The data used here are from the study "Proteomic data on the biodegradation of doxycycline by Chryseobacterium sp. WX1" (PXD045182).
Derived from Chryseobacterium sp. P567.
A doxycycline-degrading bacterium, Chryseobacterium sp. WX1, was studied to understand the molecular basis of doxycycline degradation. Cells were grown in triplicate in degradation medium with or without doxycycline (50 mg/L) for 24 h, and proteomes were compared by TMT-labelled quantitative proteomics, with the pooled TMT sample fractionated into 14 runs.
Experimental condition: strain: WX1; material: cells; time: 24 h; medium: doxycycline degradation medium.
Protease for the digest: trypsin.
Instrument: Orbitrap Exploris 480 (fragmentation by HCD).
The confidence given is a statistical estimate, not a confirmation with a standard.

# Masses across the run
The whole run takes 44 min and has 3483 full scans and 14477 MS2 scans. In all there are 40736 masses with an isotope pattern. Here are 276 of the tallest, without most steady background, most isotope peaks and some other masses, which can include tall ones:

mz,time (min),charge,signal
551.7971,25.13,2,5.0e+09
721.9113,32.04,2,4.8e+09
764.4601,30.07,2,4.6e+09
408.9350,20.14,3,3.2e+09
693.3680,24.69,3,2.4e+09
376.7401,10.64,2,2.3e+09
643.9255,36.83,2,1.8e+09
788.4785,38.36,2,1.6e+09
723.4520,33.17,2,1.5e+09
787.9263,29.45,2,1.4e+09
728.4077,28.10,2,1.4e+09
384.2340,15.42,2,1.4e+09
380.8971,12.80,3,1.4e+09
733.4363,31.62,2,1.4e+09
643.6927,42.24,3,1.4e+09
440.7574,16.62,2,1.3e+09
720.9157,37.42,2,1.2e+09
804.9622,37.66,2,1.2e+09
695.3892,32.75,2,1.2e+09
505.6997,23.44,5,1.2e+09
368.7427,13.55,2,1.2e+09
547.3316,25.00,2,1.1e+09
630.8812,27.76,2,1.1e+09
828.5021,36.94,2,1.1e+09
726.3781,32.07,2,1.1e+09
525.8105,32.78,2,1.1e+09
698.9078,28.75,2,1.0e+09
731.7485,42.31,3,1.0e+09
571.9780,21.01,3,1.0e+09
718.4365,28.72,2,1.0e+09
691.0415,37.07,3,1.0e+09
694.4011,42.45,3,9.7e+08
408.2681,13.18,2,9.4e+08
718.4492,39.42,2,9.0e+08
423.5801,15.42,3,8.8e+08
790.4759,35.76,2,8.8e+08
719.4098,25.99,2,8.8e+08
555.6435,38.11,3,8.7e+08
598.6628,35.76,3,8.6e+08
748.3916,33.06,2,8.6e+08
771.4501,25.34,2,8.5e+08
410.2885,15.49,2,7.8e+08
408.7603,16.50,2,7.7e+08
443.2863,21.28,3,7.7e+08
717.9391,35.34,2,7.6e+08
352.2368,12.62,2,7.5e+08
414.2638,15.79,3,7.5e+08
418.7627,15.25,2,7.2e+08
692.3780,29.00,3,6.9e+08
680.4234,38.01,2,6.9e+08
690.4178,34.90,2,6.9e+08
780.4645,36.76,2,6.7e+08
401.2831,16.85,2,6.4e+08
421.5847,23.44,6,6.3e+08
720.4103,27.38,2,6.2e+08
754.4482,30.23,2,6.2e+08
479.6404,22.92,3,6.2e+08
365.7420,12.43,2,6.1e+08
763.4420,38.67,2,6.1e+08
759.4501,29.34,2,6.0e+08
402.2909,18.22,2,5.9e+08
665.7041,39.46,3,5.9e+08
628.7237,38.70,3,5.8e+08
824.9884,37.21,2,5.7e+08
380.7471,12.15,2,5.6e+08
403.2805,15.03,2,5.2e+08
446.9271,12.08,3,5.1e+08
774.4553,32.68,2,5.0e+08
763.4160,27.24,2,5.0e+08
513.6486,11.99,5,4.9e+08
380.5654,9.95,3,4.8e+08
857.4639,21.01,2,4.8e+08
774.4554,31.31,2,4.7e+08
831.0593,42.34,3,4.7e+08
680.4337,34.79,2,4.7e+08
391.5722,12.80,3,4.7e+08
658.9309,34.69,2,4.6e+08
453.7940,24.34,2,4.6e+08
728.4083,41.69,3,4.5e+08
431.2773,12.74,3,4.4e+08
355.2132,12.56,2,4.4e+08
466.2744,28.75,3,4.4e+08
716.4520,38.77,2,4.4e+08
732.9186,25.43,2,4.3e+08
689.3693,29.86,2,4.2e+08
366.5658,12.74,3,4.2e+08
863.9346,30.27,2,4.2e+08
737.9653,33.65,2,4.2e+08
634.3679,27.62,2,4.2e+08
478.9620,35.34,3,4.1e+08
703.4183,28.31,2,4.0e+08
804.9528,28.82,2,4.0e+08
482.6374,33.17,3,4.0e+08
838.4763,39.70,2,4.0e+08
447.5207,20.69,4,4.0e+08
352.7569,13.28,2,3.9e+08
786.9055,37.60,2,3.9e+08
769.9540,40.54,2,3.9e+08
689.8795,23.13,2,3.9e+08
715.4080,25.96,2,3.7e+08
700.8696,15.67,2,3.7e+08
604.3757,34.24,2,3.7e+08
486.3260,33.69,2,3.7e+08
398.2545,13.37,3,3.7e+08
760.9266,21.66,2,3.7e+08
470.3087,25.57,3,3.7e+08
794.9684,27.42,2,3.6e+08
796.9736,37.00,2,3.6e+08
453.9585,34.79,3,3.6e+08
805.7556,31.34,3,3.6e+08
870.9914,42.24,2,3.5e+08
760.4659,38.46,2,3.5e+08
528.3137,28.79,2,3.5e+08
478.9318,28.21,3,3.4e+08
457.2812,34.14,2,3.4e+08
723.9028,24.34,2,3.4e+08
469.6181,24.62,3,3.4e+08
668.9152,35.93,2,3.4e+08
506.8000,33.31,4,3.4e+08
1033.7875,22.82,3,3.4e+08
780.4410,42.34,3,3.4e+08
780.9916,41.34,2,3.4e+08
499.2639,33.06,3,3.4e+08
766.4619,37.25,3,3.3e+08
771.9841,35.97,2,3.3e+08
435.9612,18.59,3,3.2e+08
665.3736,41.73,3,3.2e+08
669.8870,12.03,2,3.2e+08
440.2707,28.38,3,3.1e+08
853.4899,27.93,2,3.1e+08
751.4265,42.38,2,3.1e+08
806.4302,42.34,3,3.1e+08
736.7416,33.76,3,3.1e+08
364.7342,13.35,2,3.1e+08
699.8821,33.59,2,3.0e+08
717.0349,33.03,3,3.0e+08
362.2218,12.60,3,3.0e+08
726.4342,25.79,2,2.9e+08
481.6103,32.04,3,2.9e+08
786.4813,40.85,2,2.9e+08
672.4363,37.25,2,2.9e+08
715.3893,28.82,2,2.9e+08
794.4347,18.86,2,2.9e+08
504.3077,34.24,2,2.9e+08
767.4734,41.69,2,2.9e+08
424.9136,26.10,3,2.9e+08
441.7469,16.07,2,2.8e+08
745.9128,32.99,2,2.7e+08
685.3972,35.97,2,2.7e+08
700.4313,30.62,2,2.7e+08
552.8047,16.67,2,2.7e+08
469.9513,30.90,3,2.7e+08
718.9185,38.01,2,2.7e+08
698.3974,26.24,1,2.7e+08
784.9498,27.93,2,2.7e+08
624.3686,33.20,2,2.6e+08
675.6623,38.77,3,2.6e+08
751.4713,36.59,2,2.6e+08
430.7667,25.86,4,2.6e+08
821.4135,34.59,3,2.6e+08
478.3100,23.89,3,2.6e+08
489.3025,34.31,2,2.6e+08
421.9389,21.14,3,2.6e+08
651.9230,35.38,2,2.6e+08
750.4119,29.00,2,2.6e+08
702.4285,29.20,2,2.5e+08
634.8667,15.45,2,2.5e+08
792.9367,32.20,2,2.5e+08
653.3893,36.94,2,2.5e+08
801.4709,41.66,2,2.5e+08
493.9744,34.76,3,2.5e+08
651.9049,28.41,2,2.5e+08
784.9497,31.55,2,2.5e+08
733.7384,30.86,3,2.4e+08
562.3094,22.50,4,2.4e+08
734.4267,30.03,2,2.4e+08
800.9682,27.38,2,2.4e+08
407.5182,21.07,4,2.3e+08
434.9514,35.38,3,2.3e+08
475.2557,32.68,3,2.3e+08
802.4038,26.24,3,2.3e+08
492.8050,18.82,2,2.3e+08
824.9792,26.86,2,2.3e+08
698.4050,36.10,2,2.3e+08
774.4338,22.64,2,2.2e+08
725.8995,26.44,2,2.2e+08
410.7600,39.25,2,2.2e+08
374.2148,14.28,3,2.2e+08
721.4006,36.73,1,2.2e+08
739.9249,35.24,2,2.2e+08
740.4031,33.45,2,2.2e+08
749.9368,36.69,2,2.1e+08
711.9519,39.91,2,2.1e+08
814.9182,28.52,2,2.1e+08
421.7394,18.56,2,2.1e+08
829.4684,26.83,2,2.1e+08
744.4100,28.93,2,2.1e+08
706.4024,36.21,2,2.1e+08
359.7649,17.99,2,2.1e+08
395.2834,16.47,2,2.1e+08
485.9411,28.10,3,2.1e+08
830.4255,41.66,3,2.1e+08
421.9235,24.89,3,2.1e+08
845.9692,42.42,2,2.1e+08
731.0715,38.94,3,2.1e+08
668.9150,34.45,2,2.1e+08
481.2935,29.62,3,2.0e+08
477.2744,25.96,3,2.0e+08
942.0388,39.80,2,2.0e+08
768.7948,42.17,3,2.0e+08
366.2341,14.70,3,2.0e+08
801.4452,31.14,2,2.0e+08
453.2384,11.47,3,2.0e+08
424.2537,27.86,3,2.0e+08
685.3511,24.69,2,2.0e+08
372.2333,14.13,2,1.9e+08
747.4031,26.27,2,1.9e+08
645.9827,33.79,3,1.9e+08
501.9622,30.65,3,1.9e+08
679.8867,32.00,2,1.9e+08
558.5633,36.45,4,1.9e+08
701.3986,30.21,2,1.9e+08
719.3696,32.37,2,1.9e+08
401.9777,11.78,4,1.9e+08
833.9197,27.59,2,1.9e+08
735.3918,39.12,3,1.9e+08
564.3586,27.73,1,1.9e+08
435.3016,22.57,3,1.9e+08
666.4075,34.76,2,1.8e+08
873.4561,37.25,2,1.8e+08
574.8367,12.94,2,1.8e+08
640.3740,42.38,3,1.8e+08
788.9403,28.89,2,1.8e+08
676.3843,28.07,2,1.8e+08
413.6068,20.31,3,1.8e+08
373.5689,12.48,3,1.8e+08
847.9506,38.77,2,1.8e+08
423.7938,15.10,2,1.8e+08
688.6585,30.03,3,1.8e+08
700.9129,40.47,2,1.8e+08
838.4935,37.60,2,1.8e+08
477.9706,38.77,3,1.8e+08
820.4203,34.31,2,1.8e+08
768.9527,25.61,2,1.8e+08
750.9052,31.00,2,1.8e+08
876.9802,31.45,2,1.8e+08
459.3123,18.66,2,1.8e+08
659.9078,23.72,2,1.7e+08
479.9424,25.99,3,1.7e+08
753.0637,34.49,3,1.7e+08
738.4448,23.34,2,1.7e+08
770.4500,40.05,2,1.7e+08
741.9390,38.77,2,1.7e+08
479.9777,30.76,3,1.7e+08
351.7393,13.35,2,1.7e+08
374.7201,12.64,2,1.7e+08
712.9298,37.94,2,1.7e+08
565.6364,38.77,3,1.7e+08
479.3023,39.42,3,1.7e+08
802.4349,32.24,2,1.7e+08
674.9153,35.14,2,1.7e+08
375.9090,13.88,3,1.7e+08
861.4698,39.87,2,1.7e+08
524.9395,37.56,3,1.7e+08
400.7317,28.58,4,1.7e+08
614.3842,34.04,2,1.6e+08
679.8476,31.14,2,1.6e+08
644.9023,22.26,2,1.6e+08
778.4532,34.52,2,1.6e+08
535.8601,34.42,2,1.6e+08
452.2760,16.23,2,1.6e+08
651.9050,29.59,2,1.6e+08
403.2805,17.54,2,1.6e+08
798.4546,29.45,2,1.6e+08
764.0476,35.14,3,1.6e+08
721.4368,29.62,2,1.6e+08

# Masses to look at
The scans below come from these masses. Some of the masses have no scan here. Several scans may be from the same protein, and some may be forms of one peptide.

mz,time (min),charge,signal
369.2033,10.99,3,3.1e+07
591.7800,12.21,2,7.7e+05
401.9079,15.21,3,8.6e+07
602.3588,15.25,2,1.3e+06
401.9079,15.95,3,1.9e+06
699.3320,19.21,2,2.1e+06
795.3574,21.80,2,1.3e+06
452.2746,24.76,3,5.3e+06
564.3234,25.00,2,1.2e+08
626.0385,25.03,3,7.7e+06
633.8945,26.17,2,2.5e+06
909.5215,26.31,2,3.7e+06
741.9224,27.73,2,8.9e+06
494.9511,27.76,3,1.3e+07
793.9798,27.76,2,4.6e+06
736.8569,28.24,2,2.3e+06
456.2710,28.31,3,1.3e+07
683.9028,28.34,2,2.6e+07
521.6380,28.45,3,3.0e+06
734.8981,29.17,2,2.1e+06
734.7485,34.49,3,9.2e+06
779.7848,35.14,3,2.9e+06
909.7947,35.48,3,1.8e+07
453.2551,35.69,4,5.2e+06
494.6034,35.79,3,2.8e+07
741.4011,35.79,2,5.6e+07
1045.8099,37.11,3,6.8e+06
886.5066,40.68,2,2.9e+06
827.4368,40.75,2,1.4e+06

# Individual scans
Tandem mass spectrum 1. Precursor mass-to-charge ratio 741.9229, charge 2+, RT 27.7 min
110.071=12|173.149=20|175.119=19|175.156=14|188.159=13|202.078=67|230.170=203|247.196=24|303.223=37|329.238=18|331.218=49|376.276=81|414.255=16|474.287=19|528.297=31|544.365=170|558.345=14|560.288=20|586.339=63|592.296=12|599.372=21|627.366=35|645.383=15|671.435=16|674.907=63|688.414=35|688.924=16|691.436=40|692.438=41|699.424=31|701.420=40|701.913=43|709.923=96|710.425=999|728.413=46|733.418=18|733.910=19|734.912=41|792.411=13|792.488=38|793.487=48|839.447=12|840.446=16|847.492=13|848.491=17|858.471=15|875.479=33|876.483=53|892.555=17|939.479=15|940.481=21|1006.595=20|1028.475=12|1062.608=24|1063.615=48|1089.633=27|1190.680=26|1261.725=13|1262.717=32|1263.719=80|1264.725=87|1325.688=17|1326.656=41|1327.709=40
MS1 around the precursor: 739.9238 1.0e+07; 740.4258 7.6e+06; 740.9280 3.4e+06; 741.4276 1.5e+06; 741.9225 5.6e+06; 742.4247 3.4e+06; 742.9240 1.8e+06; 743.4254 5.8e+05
ID: [TMT6plex]-TM[Oxidation]NVTFPAK[TMT6plex]
Confidence in the match: 90%
From: YceI family protein (EU348_01150, A0A411DHL6, Chryseobacterium indologenes)
Peak annotations: cleaved tag 230.170, y3 544.365, parent-CH4SO²⁺ 709.923, y1 376.276, b1 331.218, b5-CH4SO 728.413, y4 691.436, y5 792.488, a1 303.223, b4-CH4SO 627.366, b6-CH4SO 875.479, b3-CH4SO 528.297, b2-CH4SO 414.255, b6 939.479, b5 792.411, b3 592.296

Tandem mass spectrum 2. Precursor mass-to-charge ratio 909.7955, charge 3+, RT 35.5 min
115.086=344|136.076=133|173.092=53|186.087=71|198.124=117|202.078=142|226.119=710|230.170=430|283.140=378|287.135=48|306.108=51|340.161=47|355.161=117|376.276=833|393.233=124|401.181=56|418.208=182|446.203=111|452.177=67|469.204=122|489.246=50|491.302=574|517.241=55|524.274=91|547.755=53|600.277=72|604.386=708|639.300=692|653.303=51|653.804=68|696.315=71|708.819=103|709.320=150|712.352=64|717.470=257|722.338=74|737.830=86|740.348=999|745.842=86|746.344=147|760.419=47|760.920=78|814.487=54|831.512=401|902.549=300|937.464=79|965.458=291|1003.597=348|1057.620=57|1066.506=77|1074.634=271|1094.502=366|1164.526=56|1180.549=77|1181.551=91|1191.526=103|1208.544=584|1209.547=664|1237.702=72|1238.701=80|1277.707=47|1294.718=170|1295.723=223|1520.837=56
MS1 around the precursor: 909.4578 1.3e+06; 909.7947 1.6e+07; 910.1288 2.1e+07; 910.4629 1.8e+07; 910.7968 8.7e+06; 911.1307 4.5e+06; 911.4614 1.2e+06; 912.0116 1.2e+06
ID: [TMT6plex]-YMDTPQENPQGYATANLLDK[TMT6plex]
Confidence in the match: 99%
From: a variant or close relative of S9 family peptidase (EU348_13910, A0A411DPE0, Chryseobacterium indologenes)
Peak annotations: b4 740.348, y1 376.276, int PQ 226.119, y3 604.386, b3 639.300, b8 13C 1209.547, b8 1208.544, y2 491.302, cleaved tag 230.170, y5 831.512, int PQG 283.140, b7 1094.502, y7 1003.597, y6 902.549, b6 965.458, y8 1074.634, y4 717.470, y10 13C 1295.723, y10 1294.718, imm. Y 136.076, b1 393.233, int PQEN 469.204, int PQE 355.161, int PQ-CO 198.124, int PQGY 446.203, b8-NH3 1191.526, b2 524.274, a8 13C 1181.551, y9 13C 1238.701, a6 937.464, y12²⁺ 13C 760.920, a8 1180.549, a7 1066.506, b4-H2O 722.338, y9 1237.702, int QG 186.087, a4 712.352, int PQGYA 517.241, y5-NH3 814.487, int AT 173.092, int TAN 287.135, y12²⁺ 760.419, int NPQ 340.161

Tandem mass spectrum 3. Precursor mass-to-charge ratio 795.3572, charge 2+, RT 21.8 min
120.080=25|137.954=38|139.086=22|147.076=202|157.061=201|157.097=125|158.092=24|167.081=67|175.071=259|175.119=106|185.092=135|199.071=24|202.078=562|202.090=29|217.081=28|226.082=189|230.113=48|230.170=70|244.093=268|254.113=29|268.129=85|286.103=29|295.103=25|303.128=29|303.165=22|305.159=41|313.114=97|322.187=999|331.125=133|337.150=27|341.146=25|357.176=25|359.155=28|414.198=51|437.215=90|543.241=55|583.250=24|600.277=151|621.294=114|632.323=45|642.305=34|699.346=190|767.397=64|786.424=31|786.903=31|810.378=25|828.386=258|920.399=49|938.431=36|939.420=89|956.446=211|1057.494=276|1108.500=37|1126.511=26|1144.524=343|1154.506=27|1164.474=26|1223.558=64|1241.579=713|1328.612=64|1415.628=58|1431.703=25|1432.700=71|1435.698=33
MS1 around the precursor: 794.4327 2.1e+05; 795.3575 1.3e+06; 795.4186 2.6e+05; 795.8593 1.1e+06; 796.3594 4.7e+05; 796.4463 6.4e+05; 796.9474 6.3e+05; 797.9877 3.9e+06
ID: SSSSPSTQEVYDFR
Confidence in the match: 99%
From: Carboxypeptidase regulatory-like domain-containing protein (EU348_17620, A0A411DRC8, Chryseobacterium indologenes)
Peak annotations: y2 322.187, y10 1241.579, y9 1144.524, y8 1057.494, b3-H2O 244.093, b2 175.071, y6 828.386, y7 956.446, a2 147.076, b2-H2O 157.061, y5 699.346, y4 600.277, int SP 185.092, b4-H2O 331.125, int SP-CO 157.097, y10²⁺ 621.294, y1 175.119, y3 437.215, y7-NH3 939.420, int SP-H2O 167.081, y10-H2O 1223.558, y11 1328.612, int PSTQE 543.241, int PSTQ 414.198, int TQ 230.113, y2-NH3 305.159, y7-H2O 938.431, int PSTQEV 642.305, int TQE 359.155, y9-H2O 1126.511, imm. F 120.080, int QEV 357.176, int TQE-H2O 341.146, y6-H2O 810.378, y4-NH3 583.250, y1-NH3 158.092

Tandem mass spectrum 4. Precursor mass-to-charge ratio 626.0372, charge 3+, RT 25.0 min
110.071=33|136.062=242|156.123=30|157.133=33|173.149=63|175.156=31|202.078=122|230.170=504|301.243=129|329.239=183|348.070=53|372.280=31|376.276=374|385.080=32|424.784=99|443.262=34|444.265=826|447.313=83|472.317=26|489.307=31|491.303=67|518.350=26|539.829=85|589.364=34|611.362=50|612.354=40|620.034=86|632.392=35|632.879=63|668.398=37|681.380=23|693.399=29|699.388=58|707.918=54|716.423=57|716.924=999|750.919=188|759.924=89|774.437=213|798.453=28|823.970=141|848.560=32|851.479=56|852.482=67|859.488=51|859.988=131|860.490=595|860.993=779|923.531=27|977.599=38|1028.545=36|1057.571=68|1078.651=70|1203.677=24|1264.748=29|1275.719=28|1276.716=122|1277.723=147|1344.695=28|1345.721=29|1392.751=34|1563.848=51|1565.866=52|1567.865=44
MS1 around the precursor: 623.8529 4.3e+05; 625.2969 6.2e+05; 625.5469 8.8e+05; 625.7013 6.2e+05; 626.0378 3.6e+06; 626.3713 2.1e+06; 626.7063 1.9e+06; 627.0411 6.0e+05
ID: [TMT6plex]-VDPASVTEK[TMT6plex]DK[TMT6plex]
Confidence in the match: 99%
From: YceI family protein (EU348_01150, A0A411DHL6, Chryseobacterium indologenes)
Peak annotations: y9²⁺ 716.924, b2 444.265, cleaved tag 230.170, y1 376.276, y10²⁺ 774.437, b10²⁺ 750.919, b1 329.239, a1 301.243, y3²⁺ 424.784, parent-H2O³⁺ 620.034, y5²⁺ 539.829, y5 1078.651, y2 491.303, y7²⁺ 632.879, b5 699.388, y9-H2O²⁺ 707.918, b4 612.354, y4 977.599, y8²⁺ 668.398, b8 1028.545, y6²⁺ 589.364, y3 848.560, y4²⁺ 489.307, y7 1264.748, b9²⁺ 693.399, b6 798.453, b5-H2O 681.380

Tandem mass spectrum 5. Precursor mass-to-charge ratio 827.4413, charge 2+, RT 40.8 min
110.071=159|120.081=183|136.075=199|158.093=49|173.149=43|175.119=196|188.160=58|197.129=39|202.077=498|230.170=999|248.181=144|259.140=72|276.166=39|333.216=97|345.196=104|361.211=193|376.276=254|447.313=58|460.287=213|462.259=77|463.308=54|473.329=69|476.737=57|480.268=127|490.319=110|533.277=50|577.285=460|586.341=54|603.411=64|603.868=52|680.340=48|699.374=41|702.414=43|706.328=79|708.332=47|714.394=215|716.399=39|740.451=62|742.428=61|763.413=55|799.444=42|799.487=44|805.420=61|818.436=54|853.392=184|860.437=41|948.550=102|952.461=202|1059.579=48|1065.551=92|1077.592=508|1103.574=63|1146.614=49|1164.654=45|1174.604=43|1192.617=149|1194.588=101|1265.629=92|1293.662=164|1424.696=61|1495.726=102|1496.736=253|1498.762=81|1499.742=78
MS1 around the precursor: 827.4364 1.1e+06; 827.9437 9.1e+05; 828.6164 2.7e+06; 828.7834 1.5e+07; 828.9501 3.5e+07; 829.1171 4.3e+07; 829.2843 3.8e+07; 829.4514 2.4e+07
ID: [TMT6plex]-MTN[Deamidated]EFVLEAITR
Confidence in the match: 99%
From: NADH-quinone oxidoreductase subunit C (nuoC, A0A1Z3W8V6, Chryseobacterium indologenes)
Peak annotations: cleaved tag 230.170, y9 1077.592, b3 577.285, y4 460.287, b6 952.461, y1 175.119, b1 361.211, b5 853.392, imm. F 120.081, y11 1293.662, y10 1192.617, y8 948.550, b8 1194.588, a1 333.216, b7 1065.551, b9 1265.629, b4 706.328, b2 462.259, y2-NH3 259.140, parent-H2O²⁺ 818.436, y1-NH3 158.093, y9-H2O 1059.579, y10-H2O 1174.604, y6 702.414, y2 276.166

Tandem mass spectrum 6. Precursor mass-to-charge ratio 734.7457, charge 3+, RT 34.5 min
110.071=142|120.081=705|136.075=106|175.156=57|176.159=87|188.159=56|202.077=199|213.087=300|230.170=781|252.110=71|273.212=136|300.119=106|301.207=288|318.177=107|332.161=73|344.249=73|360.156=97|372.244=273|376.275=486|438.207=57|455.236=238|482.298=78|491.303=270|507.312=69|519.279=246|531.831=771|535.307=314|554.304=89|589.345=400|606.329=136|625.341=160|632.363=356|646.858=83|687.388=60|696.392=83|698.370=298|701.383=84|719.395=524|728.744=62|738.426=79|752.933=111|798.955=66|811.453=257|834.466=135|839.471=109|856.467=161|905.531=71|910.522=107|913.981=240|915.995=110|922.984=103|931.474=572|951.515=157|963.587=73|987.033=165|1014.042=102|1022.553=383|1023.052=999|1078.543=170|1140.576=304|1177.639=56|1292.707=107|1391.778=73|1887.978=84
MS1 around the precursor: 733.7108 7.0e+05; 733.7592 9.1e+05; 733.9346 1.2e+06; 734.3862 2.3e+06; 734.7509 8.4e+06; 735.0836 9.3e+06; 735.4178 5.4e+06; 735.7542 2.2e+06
ID: [TMT6plex]-AAYYLVDDVK[TMT6plex]DDK[TMT6plex]
Confidence in the match: 99%
From: Carboxypeptidase regulatory-like domain-containing protein (EU348_17620, A0A411DRC8, Chryseobacterium indologenes)
Peak annotations: cleaved tag 230.170, y5²⁺ 531.831, y1 376.275, y6²⁺ 589.345, b3 535.307, b8 1140.576, b4 698.370, b1 301.207, b2 372.244, y2 491.303, b5 811.453, b12²⁺ 913.981, b11²⁺ 856.467, y12²⁺ 951.515, y3 606.329, a1 273.212, y10²⁺ 834.466, y9²⁺ 752.933, y11²⁺ 915.995, b6 910.522, y7 1292.707, imm. Y 136.075, y7²⁺ 646.858, y8²⁺ 696.392, y4²⁺ 482.298, y4 963.587, y8 1391.778, a2 344.249, a3 507.312, b10²⁺ 798.955, parent-H2O³⁺ 728.744, y8-H2O²⁺ 687.388

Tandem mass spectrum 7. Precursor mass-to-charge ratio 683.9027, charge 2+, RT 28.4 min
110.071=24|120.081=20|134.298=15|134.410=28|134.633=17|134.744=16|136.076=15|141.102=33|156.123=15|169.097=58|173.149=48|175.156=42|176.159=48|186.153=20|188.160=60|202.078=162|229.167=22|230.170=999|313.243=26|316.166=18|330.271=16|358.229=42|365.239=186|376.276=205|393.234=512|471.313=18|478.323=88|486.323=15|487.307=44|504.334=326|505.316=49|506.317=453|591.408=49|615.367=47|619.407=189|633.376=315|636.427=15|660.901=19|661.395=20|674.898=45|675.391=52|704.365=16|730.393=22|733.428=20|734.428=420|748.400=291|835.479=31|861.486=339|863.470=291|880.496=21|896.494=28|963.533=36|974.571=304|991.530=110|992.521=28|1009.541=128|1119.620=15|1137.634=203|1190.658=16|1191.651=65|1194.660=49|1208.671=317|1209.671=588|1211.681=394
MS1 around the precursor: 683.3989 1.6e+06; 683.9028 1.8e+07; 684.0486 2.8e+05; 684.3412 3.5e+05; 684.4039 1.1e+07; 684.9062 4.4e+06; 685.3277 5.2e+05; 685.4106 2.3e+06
ID: [TMT6plex]-YLIDEQK[TMT6plex]
Confidence in the match: 99%
From: Ferrous iron transport protein B (feoB, A0A411DSB6, Chryseobacterium indologenes)
Peak annotations: cleaved tag 230.170, b1 393.234, b2 506.317, b4 734.428, y5 861.486, y2 504.334, y3 633.376, y6 974.571, y4 748.400, b5 863.470, y1 376.276, b3 619.407, a1 365.239, b6 991.530, a2 478.323, parent-NH3²⁺ 675.391, a3 591.408, y3-H2O 615.367, parent-H2O²⁺ 674.898, y2-NH3 487.307, a6 963.533, a5 835.479, y4-H2O 730.393, y2-H2O 486.323, imm. Y 136.076

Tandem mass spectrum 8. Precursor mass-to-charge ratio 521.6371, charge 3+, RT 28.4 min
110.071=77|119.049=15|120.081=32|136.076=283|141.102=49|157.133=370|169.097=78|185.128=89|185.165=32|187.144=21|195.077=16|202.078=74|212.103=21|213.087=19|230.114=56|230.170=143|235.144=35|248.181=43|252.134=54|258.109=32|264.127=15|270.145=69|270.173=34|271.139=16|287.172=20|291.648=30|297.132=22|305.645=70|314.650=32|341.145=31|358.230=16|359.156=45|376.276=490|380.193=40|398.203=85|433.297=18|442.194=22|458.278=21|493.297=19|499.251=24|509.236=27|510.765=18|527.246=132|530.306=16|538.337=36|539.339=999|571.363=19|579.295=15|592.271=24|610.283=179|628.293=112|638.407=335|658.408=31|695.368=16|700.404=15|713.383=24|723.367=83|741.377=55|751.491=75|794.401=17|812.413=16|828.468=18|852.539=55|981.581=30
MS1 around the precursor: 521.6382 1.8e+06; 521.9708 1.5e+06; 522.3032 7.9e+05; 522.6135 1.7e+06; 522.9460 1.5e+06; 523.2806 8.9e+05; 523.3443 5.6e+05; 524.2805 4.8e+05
ID: ALPATQETLVYK[TMT6plex]
Confidence in the match: 99%
From: a variant or close relative of DUF2911 domain-containing protein (EG352_07980, A0A1Z3W282, Chryseobacterium indologenes)
Peak annotations: y2 539.339, y1 376.276, a2 157.133, y3 638.407, imm. Y 136.076, cleaved tag 230.170, int PATQE 527.246, int PATQET 628.293, b2 185.128, int PATQ 398.203, int PA 169.097, y4 751.491, int PAT 270.145, int TQ 230.114, y5 852.539, int PAT-H2O 252.134, int PA-CO 141.102, int TQE 359.156, y2²⁺ 270.173, int QE 258.109, int TQE-H2O 341.145, y6 981.581, int TQ-H2O 212.103, b8-H2O 794.401, b8 812.413

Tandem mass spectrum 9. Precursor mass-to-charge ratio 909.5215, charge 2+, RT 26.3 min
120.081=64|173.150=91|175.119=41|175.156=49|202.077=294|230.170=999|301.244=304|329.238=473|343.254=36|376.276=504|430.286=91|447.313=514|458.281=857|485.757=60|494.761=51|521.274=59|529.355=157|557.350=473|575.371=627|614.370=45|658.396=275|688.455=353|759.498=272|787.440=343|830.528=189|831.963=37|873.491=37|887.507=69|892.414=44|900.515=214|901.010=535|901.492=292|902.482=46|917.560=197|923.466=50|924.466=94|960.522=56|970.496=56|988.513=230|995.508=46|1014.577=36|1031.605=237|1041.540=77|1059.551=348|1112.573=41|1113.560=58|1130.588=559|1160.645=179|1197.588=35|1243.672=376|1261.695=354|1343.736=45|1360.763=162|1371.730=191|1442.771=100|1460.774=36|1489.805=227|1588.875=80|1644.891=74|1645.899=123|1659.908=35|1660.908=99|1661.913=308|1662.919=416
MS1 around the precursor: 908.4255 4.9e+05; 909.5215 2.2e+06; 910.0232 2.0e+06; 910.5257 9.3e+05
ID: no reliable match

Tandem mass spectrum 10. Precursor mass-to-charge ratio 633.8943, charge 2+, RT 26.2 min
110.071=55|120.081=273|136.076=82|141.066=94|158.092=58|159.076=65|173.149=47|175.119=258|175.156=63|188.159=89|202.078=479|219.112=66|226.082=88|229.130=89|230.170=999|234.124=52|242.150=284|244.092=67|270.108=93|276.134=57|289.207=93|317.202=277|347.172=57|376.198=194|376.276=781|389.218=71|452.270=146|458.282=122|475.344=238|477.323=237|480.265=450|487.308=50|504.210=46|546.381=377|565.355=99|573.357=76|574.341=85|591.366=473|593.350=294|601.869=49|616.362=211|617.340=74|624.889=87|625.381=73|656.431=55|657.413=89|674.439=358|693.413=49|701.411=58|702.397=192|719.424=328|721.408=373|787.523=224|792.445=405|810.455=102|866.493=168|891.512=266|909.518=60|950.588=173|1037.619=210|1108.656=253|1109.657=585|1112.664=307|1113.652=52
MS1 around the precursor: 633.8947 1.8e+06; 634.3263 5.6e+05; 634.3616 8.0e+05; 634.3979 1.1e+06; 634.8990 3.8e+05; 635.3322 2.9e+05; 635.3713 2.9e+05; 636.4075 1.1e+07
ID: [TMT6plex]-SYIQAVK[TMT6plex]
Confidence in the match: 99%
From: S9 family peptidase (EU348_13910, A0A411DPE0, Chryseobacterium indologenes)
Peak annotations: cleaved tag 230.170, y1 376.276, b2 480.265, b5 792.445, y3 546.381, b4 721.408, y4 674.439, b3 593.350, b1 317.202, b6 891.512, y2 475.344, y5 787.523, y6 950.588, a2 452.270, a3 565.355, a1 289.207, y4-NH3 657.413, parent-H2O²⁺ 624.889, imm. Y 136.076, parent-NH3²⁺ 625.381, y4-H2O 656.431, a4 693.413

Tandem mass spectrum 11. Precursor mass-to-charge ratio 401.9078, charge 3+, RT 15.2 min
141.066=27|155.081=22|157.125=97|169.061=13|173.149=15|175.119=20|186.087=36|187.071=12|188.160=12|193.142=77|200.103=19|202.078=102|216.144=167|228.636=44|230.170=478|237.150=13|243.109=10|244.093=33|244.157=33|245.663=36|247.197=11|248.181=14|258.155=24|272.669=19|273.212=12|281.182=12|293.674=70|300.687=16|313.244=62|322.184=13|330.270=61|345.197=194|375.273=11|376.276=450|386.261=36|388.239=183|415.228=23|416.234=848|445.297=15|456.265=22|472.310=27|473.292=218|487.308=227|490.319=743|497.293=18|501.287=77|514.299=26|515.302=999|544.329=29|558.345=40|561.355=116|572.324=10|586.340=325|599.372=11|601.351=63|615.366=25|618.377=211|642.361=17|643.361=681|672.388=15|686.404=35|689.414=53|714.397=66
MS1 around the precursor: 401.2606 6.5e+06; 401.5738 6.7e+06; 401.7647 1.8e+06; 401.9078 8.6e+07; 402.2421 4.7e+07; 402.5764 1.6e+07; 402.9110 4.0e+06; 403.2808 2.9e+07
ID: [TMT6plex]-DAVAGANK[TMT6plex]
Confidence in the match: 99%
From: YceI family protein (EU348_01150, A0A411DHL6, Chryseobacterium indologenes)
Peak annotations: b3 515.302, b2 416.234, y2 490.319, b5 643.361, cleaved tag 230.170, y1 376.276, b4 586.340, a3 487.308, y2-NH3 473.292, y4 618.377, b1 345.197, a2 388.239, y3 561.355, b6 714.397, y4-NH3 601.351, y5 689.414, a4 558.345, y2²⁺ 245.663, int AN 186.087, a6 686.404, y3-NH3 544.329, y2-H2O 472.310, a5 615.366, y3-NH3²⁺ 272.669, int AGA 200.103, b3-H2O 497.293, y5-NH3 672.388, y2-NH3²⁺ 237.150, y3²⁺ 281.182, int GAN 243.109

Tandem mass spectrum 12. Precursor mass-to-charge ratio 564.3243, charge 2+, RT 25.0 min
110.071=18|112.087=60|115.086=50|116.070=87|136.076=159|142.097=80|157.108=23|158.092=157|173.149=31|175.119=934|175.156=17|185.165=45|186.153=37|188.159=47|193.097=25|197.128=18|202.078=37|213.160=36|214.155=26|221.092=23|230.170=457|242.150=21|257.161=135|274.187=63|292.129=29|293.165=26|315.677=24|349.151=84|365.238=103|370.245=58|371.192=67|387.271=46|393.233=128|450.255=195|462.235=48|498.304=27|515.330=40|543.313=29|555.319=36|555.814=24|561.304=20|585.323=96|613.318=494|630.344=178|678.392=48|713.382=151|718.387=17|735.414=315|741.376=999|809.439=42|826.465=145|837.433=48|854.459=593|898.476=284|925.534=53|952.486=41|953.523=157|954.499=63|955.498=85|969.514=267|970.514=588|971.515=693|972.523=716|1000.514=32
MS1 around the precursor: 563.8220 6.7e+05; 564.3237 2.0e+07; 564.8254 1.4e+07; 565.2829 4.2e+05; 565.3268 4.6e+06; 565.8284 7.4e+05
ID: [TMT6plex]-YGYQLVR
Confidence in the match: 99%
From: Tetratricopeptide repeat protein (EU348_12335, A0A411DNQ3, Chryseobacterium indologenes)
Peak annotations: b4 741.376, y1 175.119, b5 854.459, b3 613.318, cleaved tag 230.170, y6 735.414, b2 450.255, imm. Y 136.076, y1-NH3 158.092, b6 953.523, a4 713.382, a5 826.465, y2-NH3 257.161, b1 393.233, a1 365.238, a3 585.323, int GYQ 349.151, y2 274.187, imm. R-NH3 112.087, y3-NH3 370.245, a6 925.534, y5 678.392, int GYQL 462.235, b5-NH3 837.433, y3 387.271, int LV-CO 185.165, y4 515.330, parent-H2O²⁺ 555.319, int LV 213.160, int YQ 292.129, y4-NH3 498.304, int QL-CO 214.155, int GY-CO 193.097, parent-NH3²⁺ 555.814, y1-H2O 157.108, int GY 221.092, int QL 242.150, y6-NH3 718.387

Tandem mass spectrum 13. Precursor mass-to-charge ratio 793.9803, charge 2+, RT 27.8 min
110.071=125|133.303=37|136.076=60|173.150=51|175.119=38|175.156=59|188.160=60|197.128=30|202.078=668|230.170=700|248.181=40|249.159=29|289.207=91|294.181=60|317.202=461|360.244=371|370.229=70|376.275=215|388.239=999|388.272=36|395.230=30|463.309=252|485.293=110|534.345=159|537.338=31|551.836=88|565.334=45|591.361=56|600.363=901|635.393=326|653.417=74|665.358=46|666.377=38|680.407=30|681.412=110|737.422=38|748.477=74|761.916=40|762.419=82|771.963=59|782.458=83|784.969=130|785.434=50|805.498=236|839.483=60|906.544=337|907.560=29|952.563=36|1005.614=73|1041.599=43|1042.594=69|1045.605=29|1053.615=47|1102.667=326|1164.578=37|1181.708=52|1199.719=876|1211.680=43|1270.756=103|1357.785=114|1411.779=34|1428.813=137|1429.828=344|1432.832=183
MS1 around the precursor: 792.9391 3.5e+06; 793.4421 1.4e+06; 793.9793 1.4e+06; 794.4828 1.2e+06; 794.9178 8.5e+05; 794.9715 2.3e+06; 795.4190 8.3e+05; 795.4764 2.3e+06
ID: [TMT6plex]-SAPPVTGLTASK[TMT6plex]
Confidence in the match: 99%
From: T9SS type B sorting domain-containing protein (EU348_08515, A0A411DLG8, Chryseobacterium indologenes)
Peak annotations: b2 388.239, y10²⁺ 600.363, y10 1199.719, cleaved tag 230.170, b1 317.202, a2 360.244, y7 906.544, y4 635.393, y9 1102.667, y2 463.309, y6 805.498, y1 376.275, y3 534.345, parent-H2O²⁺ 784.969, b5 681.412, b3 485.293, y11 1270.756, a1 289.207, y9²⁺ 551.836, b6 782.458, y5 748.477, a5 653.417, y8 1005.614, b2-H2O 370.229, int PPV 294.181, b7 839.483, y10-H2O²⁺ 591.361, y10-H2O 1181.708, b9 1053.615, int PPVTGL 565.334, b11 1211.680, b8 952.563, int PV 197.128, int PPVT 395.230

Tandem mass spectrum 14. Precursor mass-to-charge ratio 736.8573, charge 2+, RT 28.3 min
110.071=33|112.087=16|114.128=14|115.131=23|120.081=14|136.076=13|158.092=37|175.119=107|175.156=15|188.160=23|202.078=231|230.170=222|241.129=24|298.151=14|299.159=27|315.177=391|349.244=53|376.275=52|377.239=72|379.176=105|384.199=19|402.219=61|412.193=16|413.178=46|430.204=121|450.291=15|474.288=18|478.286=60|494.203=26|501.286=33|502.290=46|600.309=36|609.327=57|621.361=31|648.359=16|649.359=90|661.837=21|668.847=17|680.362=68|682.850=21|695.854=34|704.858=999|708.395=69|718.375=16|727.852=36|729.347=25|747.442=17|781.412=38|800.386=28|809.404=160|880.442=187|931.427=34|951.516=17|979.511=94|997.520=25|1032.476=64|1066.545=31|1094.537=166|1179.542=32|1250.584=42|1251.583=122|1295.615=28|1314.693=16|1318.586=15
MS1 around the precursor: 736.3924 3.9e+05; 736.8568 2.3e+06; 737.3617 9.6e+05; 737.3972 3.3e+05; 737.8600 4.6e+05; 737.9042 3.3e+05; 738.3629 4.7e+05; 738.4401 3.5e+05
ID: [TMT6plex]-FTMAEAVN[Deamidated]GM[Oxidation]R
Confidence in the match: 99%
From: S9 family peptidase (EU348_13910, A0A411DPE0, Chryseobacterium indologenes)
Peak annotations: parent-CH4SO²⁺ 704.858, y3-CH4SO 315.177, cleaved tag 230.170, b6 880.442, b8 1094.537, b5 809.404, y4-CH4SO 430.204, y1 175.119, y3 379.176, b7 979.511, b1 377.239, b4 680.362, y10-CH4SO 1032.476, b2 478.286, b3 609.327, a1 349.244, a5 781.412, y1-NH3 158.092, y6-CH4SO 600.309, parent-H2O²⁺ 727.852, y9-CH4SO 931.427, a8 1066.545, y8-CH4SO 800.386, y4 494.203, y7-CH4SO 729.347, a7 951.516, imm. R-NH3 112.087, a2 450.291, imm. F 120.081

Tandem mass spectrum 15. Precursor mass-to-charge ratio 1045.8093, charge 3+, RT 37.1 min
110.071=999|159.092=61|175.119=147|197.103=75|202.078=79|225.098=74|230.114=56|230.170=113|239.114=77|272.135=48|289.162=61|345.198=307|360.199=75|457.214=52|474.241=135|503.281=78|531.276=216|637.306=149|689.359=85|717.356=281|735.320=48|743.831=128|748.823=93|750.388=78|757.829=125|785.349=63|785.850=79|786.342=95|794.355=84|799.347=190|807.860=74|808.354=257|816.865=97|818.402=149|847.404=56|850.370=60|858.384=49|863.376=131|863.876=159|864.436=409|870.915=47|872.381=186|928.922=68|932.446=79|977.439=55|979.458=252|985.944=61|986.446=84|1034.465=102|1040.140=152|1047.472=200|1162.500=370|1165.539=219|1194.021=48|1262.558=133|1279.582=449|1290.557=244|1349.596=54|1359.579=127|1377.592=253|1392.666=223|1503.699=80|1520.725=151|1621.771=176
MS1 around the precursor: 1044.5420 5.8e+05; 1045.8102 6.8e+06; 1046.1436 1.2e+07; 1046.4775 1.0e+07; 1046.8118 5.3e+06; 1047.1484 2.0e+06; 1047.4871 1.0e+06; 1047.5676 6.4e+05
ID: [TMT6plex]-DWWTNDDQSHTQINWDNLYNANR
Confidence in the match: 99%
From: Carboxypeptidase regulatory-like domain-containing protein (EU348_17620, A0A411DRC8, Chryseobacterium indologenes)
Peak annotations: imm. H 110.071, y10 1279.582, y7 864.436, b7 1162.500, b1 345.198, b3 717.356, b11²⁺ 808.354, b9 1377.592, y8 979.458, b8 1290.557, y11 1392.666, y9 1165.539, b2 531.276, b6 1047.472, b11-H2O²⁺ 799.347, b12²⁺ 872.381, y13 1621.771, b12-NH3²⁺ 863.876, parent-NH3³⁺ 1040.140, y12 1520.725, y5 637.306, b4 818.402, y1 175.119, y4 474.241, y10-NH3 1262.558, b12-H2O²⁺ 863.376, b9-H2O 1359.579, b10²⁺ 757.829, cleaved tag 230.170, b10-H2O²⁺ 748.823, a3 689.359, b14²⁺ 13C 986.446, y12-NH3 1503.699, b5 932.446, a2 503.281, y6 750.388, int HT 239.114, y3 360.199, int SH-CO 197.103, int SH 225.098, b13²⁺ 928.922, imm. W 159.092, y2 289.162, b14²⁺ 985.944, y7-NH3 847.404, int TQ 230.114, b14-NH3²⁺ 977.439, a9 1349.596, y4-NH3 457.214, y2-NH3 272.135, y14-H2O²⁺ 870.915

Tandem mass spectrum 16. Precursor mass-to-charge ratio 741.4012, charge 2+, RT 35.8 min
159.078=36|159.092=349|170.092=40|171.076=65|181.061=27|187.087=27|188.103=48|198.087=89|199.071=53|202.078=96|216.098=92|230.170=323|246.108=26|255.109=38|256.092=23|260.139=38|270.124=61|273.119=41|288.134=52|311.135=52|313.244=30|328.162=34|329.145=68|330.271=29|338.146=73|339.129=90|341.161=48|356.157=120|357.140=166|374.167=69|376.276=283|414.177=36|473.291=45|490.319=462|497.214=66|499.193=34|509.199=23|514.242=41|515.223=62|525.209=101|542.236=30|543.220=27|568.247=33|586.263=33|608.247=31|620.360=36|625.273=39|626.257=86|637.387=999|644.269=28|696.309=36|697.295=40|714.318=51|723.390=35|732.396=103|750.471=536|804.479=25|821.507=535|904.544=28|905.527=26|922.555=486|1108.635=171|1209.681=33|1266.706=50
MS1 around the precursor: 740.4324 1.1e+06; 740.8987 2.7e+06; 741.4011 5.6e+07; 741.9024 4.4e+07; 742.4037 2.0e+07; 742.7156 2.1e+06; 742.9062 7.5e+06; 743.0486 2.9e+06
ID: QSGTWTAIFNK[TMT6plex]
Confidence in the match: 99%
From: a variant or close relative of DUF2911 domain-containing protein (EG352_07980, A0A1Z3W282, Chryseobacterium indologenes)
Peak annotations: y3 637.387, y4 750.471, y5 821.507, y6 922.555, y2 490.319, imm. W 159.092, cleaved tag 230.170, y1 376.276, y7 1108.635, b4-NH3 357.140, b4-H2O 356.157, parent-H2O²⁺ 732.396, b2 216.098, b2-H2O 198.087, b4 374.167, int TW-H2O 270.124, b2-NH3 199.071, int TW 288.134, b7-H2O 714.318, y9 1266.706, a2 188.103, y2-NH3 473.291, b3 273.119, b3-H2O 255.109, int TW-CO 260.139, int GT 159.078, y3-NH3 620.360, y8 1209.681, b5-H2O 542.236, y6-H2O 904.544, b6-NH3 644.269, b5-NH3 543.220, int SGT 246.108, y6-NH3 905.527, y5-NH3 804.479, b3-NH3 256.092

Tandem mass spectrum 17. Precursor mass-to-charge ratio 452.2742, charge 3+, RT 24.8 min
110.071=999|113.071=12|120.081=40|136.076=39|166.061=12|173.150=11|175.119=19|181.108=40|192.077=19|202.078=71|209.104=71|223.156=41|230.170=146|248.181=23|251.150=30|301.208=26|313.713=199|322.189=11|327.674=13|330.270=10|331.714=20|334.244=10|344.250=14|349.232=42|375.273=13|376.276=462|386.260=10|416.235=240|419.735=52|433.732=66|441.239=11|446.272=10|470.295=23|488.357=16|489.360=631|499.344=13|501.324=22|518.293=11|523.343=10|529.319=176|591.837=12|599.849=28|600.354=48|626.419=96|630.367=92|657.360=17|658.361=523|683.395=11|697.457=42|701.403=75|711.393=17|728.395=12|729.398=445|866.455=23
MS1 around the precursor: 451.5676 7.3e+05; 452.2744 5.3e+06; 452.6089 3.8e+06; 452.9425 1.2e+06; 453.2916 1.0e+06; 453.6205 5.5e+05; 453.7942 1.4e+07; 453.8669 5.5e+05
ID: [TMT6plex]-ADLEAHLK[TMT6plex]
Confidence in the match: 99%
From: YceI family protein (EU348_01150, A0A411DHL6, Chryseobacterium indologenes)
Peak annotations: imm. H 110.071, y2 489.360, b4 658.361, y1 376.276, b5 729.398, b2 416.235, y3²⁺ 313.713, b3 529.319, cleaved tag 230.170, y3 626.419, a4 630.367, a5 701.403, int AH 209.104, b6²⁺ 433.732, y4²⁺ 349.232, y4 697.457, int HL-CO 223.156, int AH-CO 181.108, int HL 251.150, b1 301.208, b6 866.455, y6²⁺ 470.295, a3 501.324, b5-H2O 711.393, int AHL 322.189, parent-H2O³⁺ 446.272

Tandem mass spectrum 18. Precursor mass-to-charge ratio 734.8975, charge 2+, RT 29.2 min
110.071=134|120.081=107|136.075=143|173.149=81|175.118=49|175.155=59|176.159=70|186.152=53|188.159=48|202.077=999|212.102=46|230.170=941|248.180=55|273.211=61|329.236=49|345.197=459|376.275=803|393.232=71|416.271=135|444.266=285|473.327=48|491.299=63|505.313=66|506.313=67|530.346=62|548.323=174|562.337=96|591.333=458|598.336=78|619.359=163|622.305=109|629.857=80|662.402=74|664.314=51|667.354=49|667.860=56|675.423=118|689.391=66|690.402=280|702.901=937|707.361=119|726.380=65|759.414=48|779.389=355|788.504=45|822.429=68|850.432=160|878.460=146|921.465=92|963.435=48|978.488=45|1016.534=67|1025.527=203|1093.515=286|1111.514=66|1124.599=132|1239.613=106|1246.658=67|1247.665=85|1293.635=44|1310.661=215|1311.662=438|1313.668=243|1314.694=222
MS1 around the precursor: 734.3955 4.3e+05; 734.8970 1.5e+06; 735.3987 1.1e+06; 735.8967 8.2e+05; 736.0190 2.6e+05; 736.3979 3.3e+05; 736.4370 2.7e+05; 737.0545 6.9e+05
ID: [TMT6plex]-DVFVC[Carbamidomethyl]AGDK[TMT6plex]
Confidence in the match: 99%
From: T9SS type B sorting domain-containing protein (EU348_08515, A0A411DLG8, Chryseobacterium indologenes)
Peak annotations: cleaved tag 230.170, y1 376.275, b1 345.197, b3 591.333, y5 779.389, b8 1093.515, b2 444.266, b4 690.402, y7 1025.527, y3 548.323, y4 619.359, b5 850.432, y6 878.460, a2 416.271, y8 1124.599, imm. F 120.081, b6 921.465, a4 662.402, parent-NH3²⁺ 726.380, y2 491.299, b7 978.488

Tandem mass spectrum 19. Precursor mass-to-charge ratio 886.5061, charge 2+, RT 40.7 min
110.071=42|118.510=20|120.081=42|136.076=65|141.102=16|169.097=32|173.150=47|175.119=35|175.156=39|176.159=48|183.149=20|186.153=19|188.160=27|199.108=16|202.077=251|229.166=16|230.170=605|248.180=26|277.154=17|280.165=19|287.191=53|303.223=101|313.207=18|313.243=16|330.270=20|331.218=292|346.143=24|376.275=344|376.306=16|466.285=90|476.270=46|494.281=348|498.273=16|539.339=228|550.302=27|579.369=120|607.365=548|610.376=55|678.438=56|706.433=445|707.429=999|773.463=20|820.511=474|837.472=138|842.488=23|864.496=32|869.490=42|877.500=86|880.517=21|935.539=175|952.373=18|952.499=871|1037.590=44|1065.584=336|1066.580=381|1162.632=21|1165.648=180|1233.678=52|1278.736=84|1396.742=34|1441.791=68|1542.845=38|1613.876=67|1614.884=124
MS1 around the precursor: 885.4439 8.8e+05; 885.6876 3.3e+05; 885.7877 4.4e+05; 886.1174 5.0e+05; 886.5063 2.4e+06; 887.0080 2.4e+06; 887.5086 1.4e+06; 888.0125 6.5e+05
ID: [TMT6plex]-TYLVMDLPAYK[TMT6plex]
Confidence in the match: 99%
From: Ferrous iron transport protein B (feoB, A0A411DSB6, Chryseobacterium indologenes)
Peak annotations: y4 707.429, b6 952.499, cleaved tag 230.170, b3 607.365, y5 820.511, b4 706.433, y7 1066.580, b2 494.281, y1 376.275, b7 1065.584, b1 331.218, y2 539.339, y8 1165.648, y6 935.539, b5 837.472, a3 579.369, a1 303.223, a2 466.285, parent-H2O²⁺ 877.500, y9 1278.736, y10 1441.791, imm. Y 136.076, a4 678.438, y3 610.376, b9 1233.678, b2-H2O 476.270, a7 1037.590, b10 1396.742, int PA 169.097, int VMD 346.143, b8 1162.632, int YL 277.154, int PA-CO 141.102

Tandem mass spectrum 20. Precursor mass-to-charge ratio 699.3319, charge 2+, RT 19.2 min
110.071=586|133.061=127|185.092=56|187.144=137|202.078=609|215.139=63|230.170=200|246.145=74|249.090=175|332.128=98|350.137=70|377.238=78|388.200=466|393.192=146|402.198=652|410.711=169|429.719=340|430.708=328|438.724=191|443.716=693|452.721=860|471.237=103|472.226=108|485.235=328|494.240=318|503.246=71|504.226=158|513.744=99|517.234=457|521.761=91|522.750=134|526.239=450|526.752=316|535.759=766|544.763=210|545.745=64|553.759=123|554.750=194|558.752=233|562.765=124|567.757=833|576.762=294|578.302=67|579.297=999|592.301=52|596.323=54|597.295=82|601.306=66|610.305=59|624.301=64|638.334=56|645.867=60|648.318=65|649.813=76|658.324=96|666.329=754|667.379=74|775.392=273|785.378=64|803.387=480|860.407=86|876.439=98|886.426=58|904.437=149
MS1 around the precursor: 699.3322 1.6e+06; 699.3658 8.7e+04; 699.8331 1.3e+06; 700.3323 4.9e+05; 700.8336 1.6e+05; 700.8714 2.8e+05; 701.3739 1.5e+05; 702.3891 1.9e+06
ID: [TMT6plex]-FSDSHTM[Oxidation]TLN
Confidence in the match: 99%
From: Carboxypeptidase regulatory-like domain-containing protein (EU348_17620, A0A411DRC8, Chryseobacterium indologenes)
Peak annotations: b3 579.297, b6²⁺ 452.721, b8-H2O²⁺ 567.757, b4 666.329, b6-H2O²⁺ 443.716, b5²⁺ 402.198, imm. H 110.071, b5 803.387, b7-H2O²⁺ 517.234, b7²⁺ 526.239, b8²⁺ 576.762, a5 775.392, cleaved tag 230.170, int TM[Oxidation] 249.090, b6 904.437, b5-H2O²⁺ 393.192, int TL-CO 187.144, y1 133.061, int TM[Oxidation]T-H2O 332.128, a6 876.439, b1 377.238, y2 246.145, int TM[Oxidation]T 350.137, b4-H2O 648.318, b5-H2O 785.378, b9-H2O²⁺ 624.301, int TL 215.139, b6-H2O 886.426, a4 638.334

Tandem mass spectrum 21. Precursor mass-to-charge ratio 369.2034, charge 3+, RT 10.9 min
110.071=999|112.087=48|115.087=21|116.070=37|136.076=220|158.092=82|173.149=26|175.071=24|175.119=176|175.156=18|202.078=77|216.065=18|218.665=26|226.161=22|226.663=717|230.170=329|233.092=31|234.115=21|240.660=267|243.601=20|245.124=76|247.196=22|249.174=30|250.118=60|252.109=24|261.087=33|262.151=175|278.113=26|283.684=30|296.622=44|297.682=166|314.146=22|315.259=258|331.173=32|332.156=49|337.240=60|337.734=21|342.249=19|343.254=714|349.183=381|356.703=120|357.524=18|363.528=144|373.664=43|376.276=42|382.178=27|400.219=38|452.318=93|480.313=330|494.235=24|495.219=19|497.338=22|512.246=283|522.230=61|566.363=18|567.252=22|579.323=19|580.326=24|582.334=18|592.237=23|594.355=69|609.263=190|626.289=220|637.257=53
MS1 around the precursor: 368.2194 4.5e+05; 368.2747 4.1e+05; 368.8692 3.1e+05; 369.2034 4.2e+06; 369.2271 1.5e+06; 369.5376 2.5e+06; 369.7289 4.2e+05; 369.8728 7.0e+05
ID: [TMT6plex]-LHNYSSR
Confidence in the match: 99%
From: Tetratricopeptide repeat protein (EU348_12335, A0A411DNQ3, Chryseobacterium indologenes)
Peak annotations: imm. H 110.071, b1 343.254, y3 349.183, b2 480.313, cleaved tag 230.170, y4 512.246, b2²⁺ 240.660, a1 315.259, imm. Y 136.076, y5 626.289, y5-NH3 609.263, y1 175.119, y2 262.151, b3²⁺ 297.682, parent-NH3³⁺ 363.528, a2 452.318, y1-NH3 158.092, y2-NH3 245.124, b3 594.355, int NY-CO 250.118, y3-NH3 332.156, imm. R-NH3 112.087, y6-NH3²⁺ 373.664, y3-H2O 331.173, y6²⁺ 382.178, int NY 278.113, int SS 175.071, int HN 252.109, y4-H2O 494.235, y4-NH3 495.219, a3 566.363

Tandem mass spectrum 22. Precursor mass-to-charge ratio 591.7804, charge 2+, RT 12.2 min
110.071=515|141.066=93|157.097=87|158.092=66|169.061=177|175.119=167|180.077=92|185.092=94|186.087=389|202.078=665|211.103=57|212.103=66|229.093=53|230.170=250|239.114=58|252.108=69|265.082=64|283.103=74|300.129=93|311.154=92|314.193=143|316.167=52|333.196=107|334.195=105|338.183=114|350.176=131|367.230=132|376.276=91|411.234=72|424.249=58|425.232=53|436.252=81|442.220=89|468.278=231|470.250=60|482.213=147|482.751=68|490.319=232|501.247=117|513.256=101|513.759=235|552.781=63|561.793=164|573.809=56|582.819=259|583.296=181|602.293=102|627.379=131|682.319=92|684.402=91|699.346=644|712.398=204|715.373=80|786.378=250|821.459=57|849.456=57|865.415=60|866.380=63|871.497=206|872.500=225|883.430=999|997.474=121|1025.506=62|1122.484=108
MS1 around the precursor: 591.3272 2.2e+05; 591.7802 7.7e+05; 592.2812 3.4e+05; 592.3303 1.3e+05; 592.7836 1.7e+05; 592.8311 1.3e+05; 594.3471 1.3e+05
ID: ANNPSPTYYR
Confidence in the match: 99%
From: Carboxypeptidase regulatory-like domain-containing protein (EU348_17620, A0A411DRC8, Chryseobacterium indologenes)
Peak annotations: y7 883.430, y5 699.346, b2 186.087, y6 786.378, b2-NH3 169.061, y1 175.119, y5²⁺ 350.176, y8 997.474, y3 501.247, y2 338.183, y4 602.293, b3 300.129, b7 682.319, y7²⁺ 442.220, b3-NH3 283.103, a2 158.092, y7-H2O 865.415

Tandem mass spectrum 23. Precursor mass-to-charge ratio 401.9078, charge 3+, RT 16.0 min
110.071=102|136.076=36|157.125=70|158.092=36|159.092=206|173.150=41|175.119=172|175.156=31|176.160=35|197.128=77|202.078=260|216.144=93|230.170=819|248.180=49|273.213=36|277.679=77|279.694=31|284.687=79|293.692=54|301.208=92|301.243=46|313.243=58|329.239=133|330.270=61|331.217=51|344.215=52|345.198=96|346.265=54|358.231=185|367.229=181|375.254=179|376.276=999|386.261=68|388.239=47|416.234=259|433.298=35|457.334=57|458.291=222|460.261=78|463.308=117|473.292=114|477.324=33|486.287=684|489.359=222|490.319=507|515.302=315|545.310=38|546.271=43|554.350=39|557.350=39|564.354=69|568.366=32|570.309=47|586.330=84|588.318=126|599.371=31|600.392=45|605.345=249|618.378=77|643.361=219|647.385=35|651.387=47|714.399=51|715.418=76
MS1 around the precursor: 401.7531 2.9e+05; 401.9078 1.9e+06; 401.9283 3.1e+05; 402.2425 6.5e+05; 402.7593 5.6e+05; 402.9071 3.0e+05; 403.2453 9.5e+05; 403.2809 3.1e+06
The same precursor as scan 11. Shared peaks include scan 11's b1, b2, b3, b5, b6, y1, y2 and y4.
ID: [TMT6plex]-DAVAGANK[TMT6plex]
Confidence in the match: 99%
From: YceI family protein (EU348_01150, A0A411DHL6, Chryseobacterium indologenes)
Peak annotations: y1 376.276, cleaved tag 230.170, y2 490.319, b3 515.302, b2 416.234, b5 643.361, y2-NH3 473.292, b1 345.198, y4 618.378, b6 714.399, a2 388.239

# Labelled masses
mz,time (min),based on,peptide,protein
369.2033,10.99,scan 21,[TMT6plex]-LHNYSSR,Tetratricopeptide repeat protein (A0A411DNQ3)
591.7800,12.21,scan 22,ANNPSPTYYR,Carboxypeptidase regulatory-like domain-containing protein (A0A411DRC8)
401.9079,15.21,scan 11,[TMT6plex]-DAVAGANK[TMT6plex],YceI family protein (A0A411DHL6)
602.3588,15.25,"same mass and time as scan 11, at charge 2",[TMT6plex]-DAVAGANK[TMT6plex],YceI family protein (A0A411DHL6)
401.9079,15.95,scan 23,[TMT6plex]-DAVAGANK[TMT6plex],YceI family protein (A0A411DHL6)
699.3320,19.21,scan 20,[TMT6plex]-FSDSHTM[Oxidation]TLN,Carboxypeptidase regulatory-like domain-containing protein (A0A411DRC8)
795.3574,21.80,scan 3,SSSSPSTQEVYDFR,Carboxypeptidase regulatory-like domain-containing protein (A0A411DRC8)
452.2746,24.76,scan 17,[TMT6plex]-ADLEAHLK[TMT6plex],YceI family protein (A0A411DHL6)
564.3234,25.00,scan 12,[TMT6plex]-YGYQLVR,Tetratricopeptide repeat protein (A0A411DNQ3)
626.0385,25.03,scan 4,[TMT6plex]-VDPASVTEK[TMT6plex]DK[TMT6plex],YceI family protein (A0A411DHL6)
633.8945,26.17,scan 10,[TMT6plex]-SYIQAVK[TMT6plex],S9 family peptidase (A0A411DPE0)
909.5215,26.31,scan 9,unlabelled,-
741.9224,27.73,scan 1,[TMT6plex]-TM[Oxidation]NVTFPAK[TMT6plex],YceI family protein (A0A411DHL6)
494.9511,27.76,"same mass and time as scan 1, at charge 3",[TMT6plex]-TM[Oxidation]NVTFPAK[TMT6plex],YceI family protein (A0A411DHL6)
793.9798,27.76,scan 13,[TMT6plex]-SAPPVTGLTASK[TMT6plex],T9SS type B sorting domain-containing protein (A0A411DLG8)
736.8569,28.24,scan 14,[TMT6plex]-FTMAEAVN[Deamidated]GM[Oxidation]R,S9 family peptidase (A0A411DPE0)
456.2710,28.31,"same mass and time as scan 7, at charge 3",[TMT6plex]-YLIDEQK[TMT6plex],feoB
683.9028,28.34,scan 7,[TMT6plex]-YLIDEQK[TMT6plex],feoB
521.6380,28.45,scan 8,ALPATQETLVYK[TMT6plex],a variant or close relative of DUF2911 domain-containing protein (A0A1Z3W282)
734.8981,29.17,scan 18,[TMT6plex]-DVFVC[Carbamidomethyl]AGDK[TMT6plex],T9SS type B sorting domain-containing protein (A0A411DLG8)
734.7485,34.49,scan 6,[TMT6plex]-AAYYLVDDVK[TMT6plex]DDK[TMT6plex],Carboxypeptidase regulatory-like domain-containing protein (A0A411DRC8)
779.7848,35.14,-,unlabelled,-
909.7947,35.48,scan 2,[TMT6plex]-YMDTPQENPQGYATANLLDK[TMT6plex],a variant or close relative of S9 family peptidase (A0A411DPE0)
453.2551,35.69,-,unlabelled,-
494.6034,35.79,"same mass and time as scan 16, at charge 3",QSGTWTAIFNK[TMT6plex],a variant or close relative of DUF2911 domain-containing protein (A0A1Z3W282)
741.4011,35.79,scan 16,QSGTWTAIFNK[TMT6plex],a variant or close relative of DUF2911 domain-containing protein (A0A1Z3W282)
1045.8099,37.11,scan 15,[TMT6plex]-DWWTNDDQSHTQINWDNLYNANR,Carboxypeptidase regulatory-like domain-containing protein (A0A411DRC8)
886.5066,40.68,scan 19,[TMT6plex]-TYLVMDLPAYK[TMT6plex],feoB
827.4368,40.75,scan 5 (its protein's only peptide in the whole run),[TMT6plex]-MTN[Deamidated]EFVLEAITR,nuoC (rests on one peptide)

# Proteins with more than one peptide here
- Scans 1, 4, 11, 17 and 23: 4 peptides of YceI family protein (EU348_01150, A0A411DHL6, Chryseobacterium indologenes). These scans cover residues 98-108, 111-118, 147-154 and 166-174 of its 225 residues.
- Scans 2, 10 and 14: 3 peptides of S9 family peptidase (EU348_13910, A0A411DPE0, Chryseobacterium indologenes) or of its close relatives.
- Scans 3, 6, 15, 20 and 22: 5 peptides of Carboxypeptidase regulatory-like domain-containing protein (EU348_17620, A0A411DRC8, Chryseobacterium indologenes). These scans cover residues 292-301, 310-323, 386-395, 420-442 and 455-467 of its 958 residues.
- Scans 7 and 19: 2 peptides of Ferrous iron transport protein B (feoB, A0A411DSB6, Chryseobacterium indologenes). These scans cover residues 79-85 and 480-490 of its 677 residues.
- Scans 8 and 16: 2 peptides of DUF2911 domain-containing protein (EG352_07980, A0A1Z3W282, Chryseobacterium indologenes) or of its close relatives.
- Scans 12 and 21: 2 peptides of Tetratricopeptide repeat protein (EU348_12335, A0A411DNQ3, Chryseobacterium indologenes). These scans cover residues 48-54 and 188-194 of its 906 residues.
- Scans 13 and 18: 2 peptides of T9SS type B sorting domain-containing protein (EU348_08515, A0A411DLG8, Chryseobacterium indologenes). These scans cover residues 559-570 and 971-979 of its 1194 residues.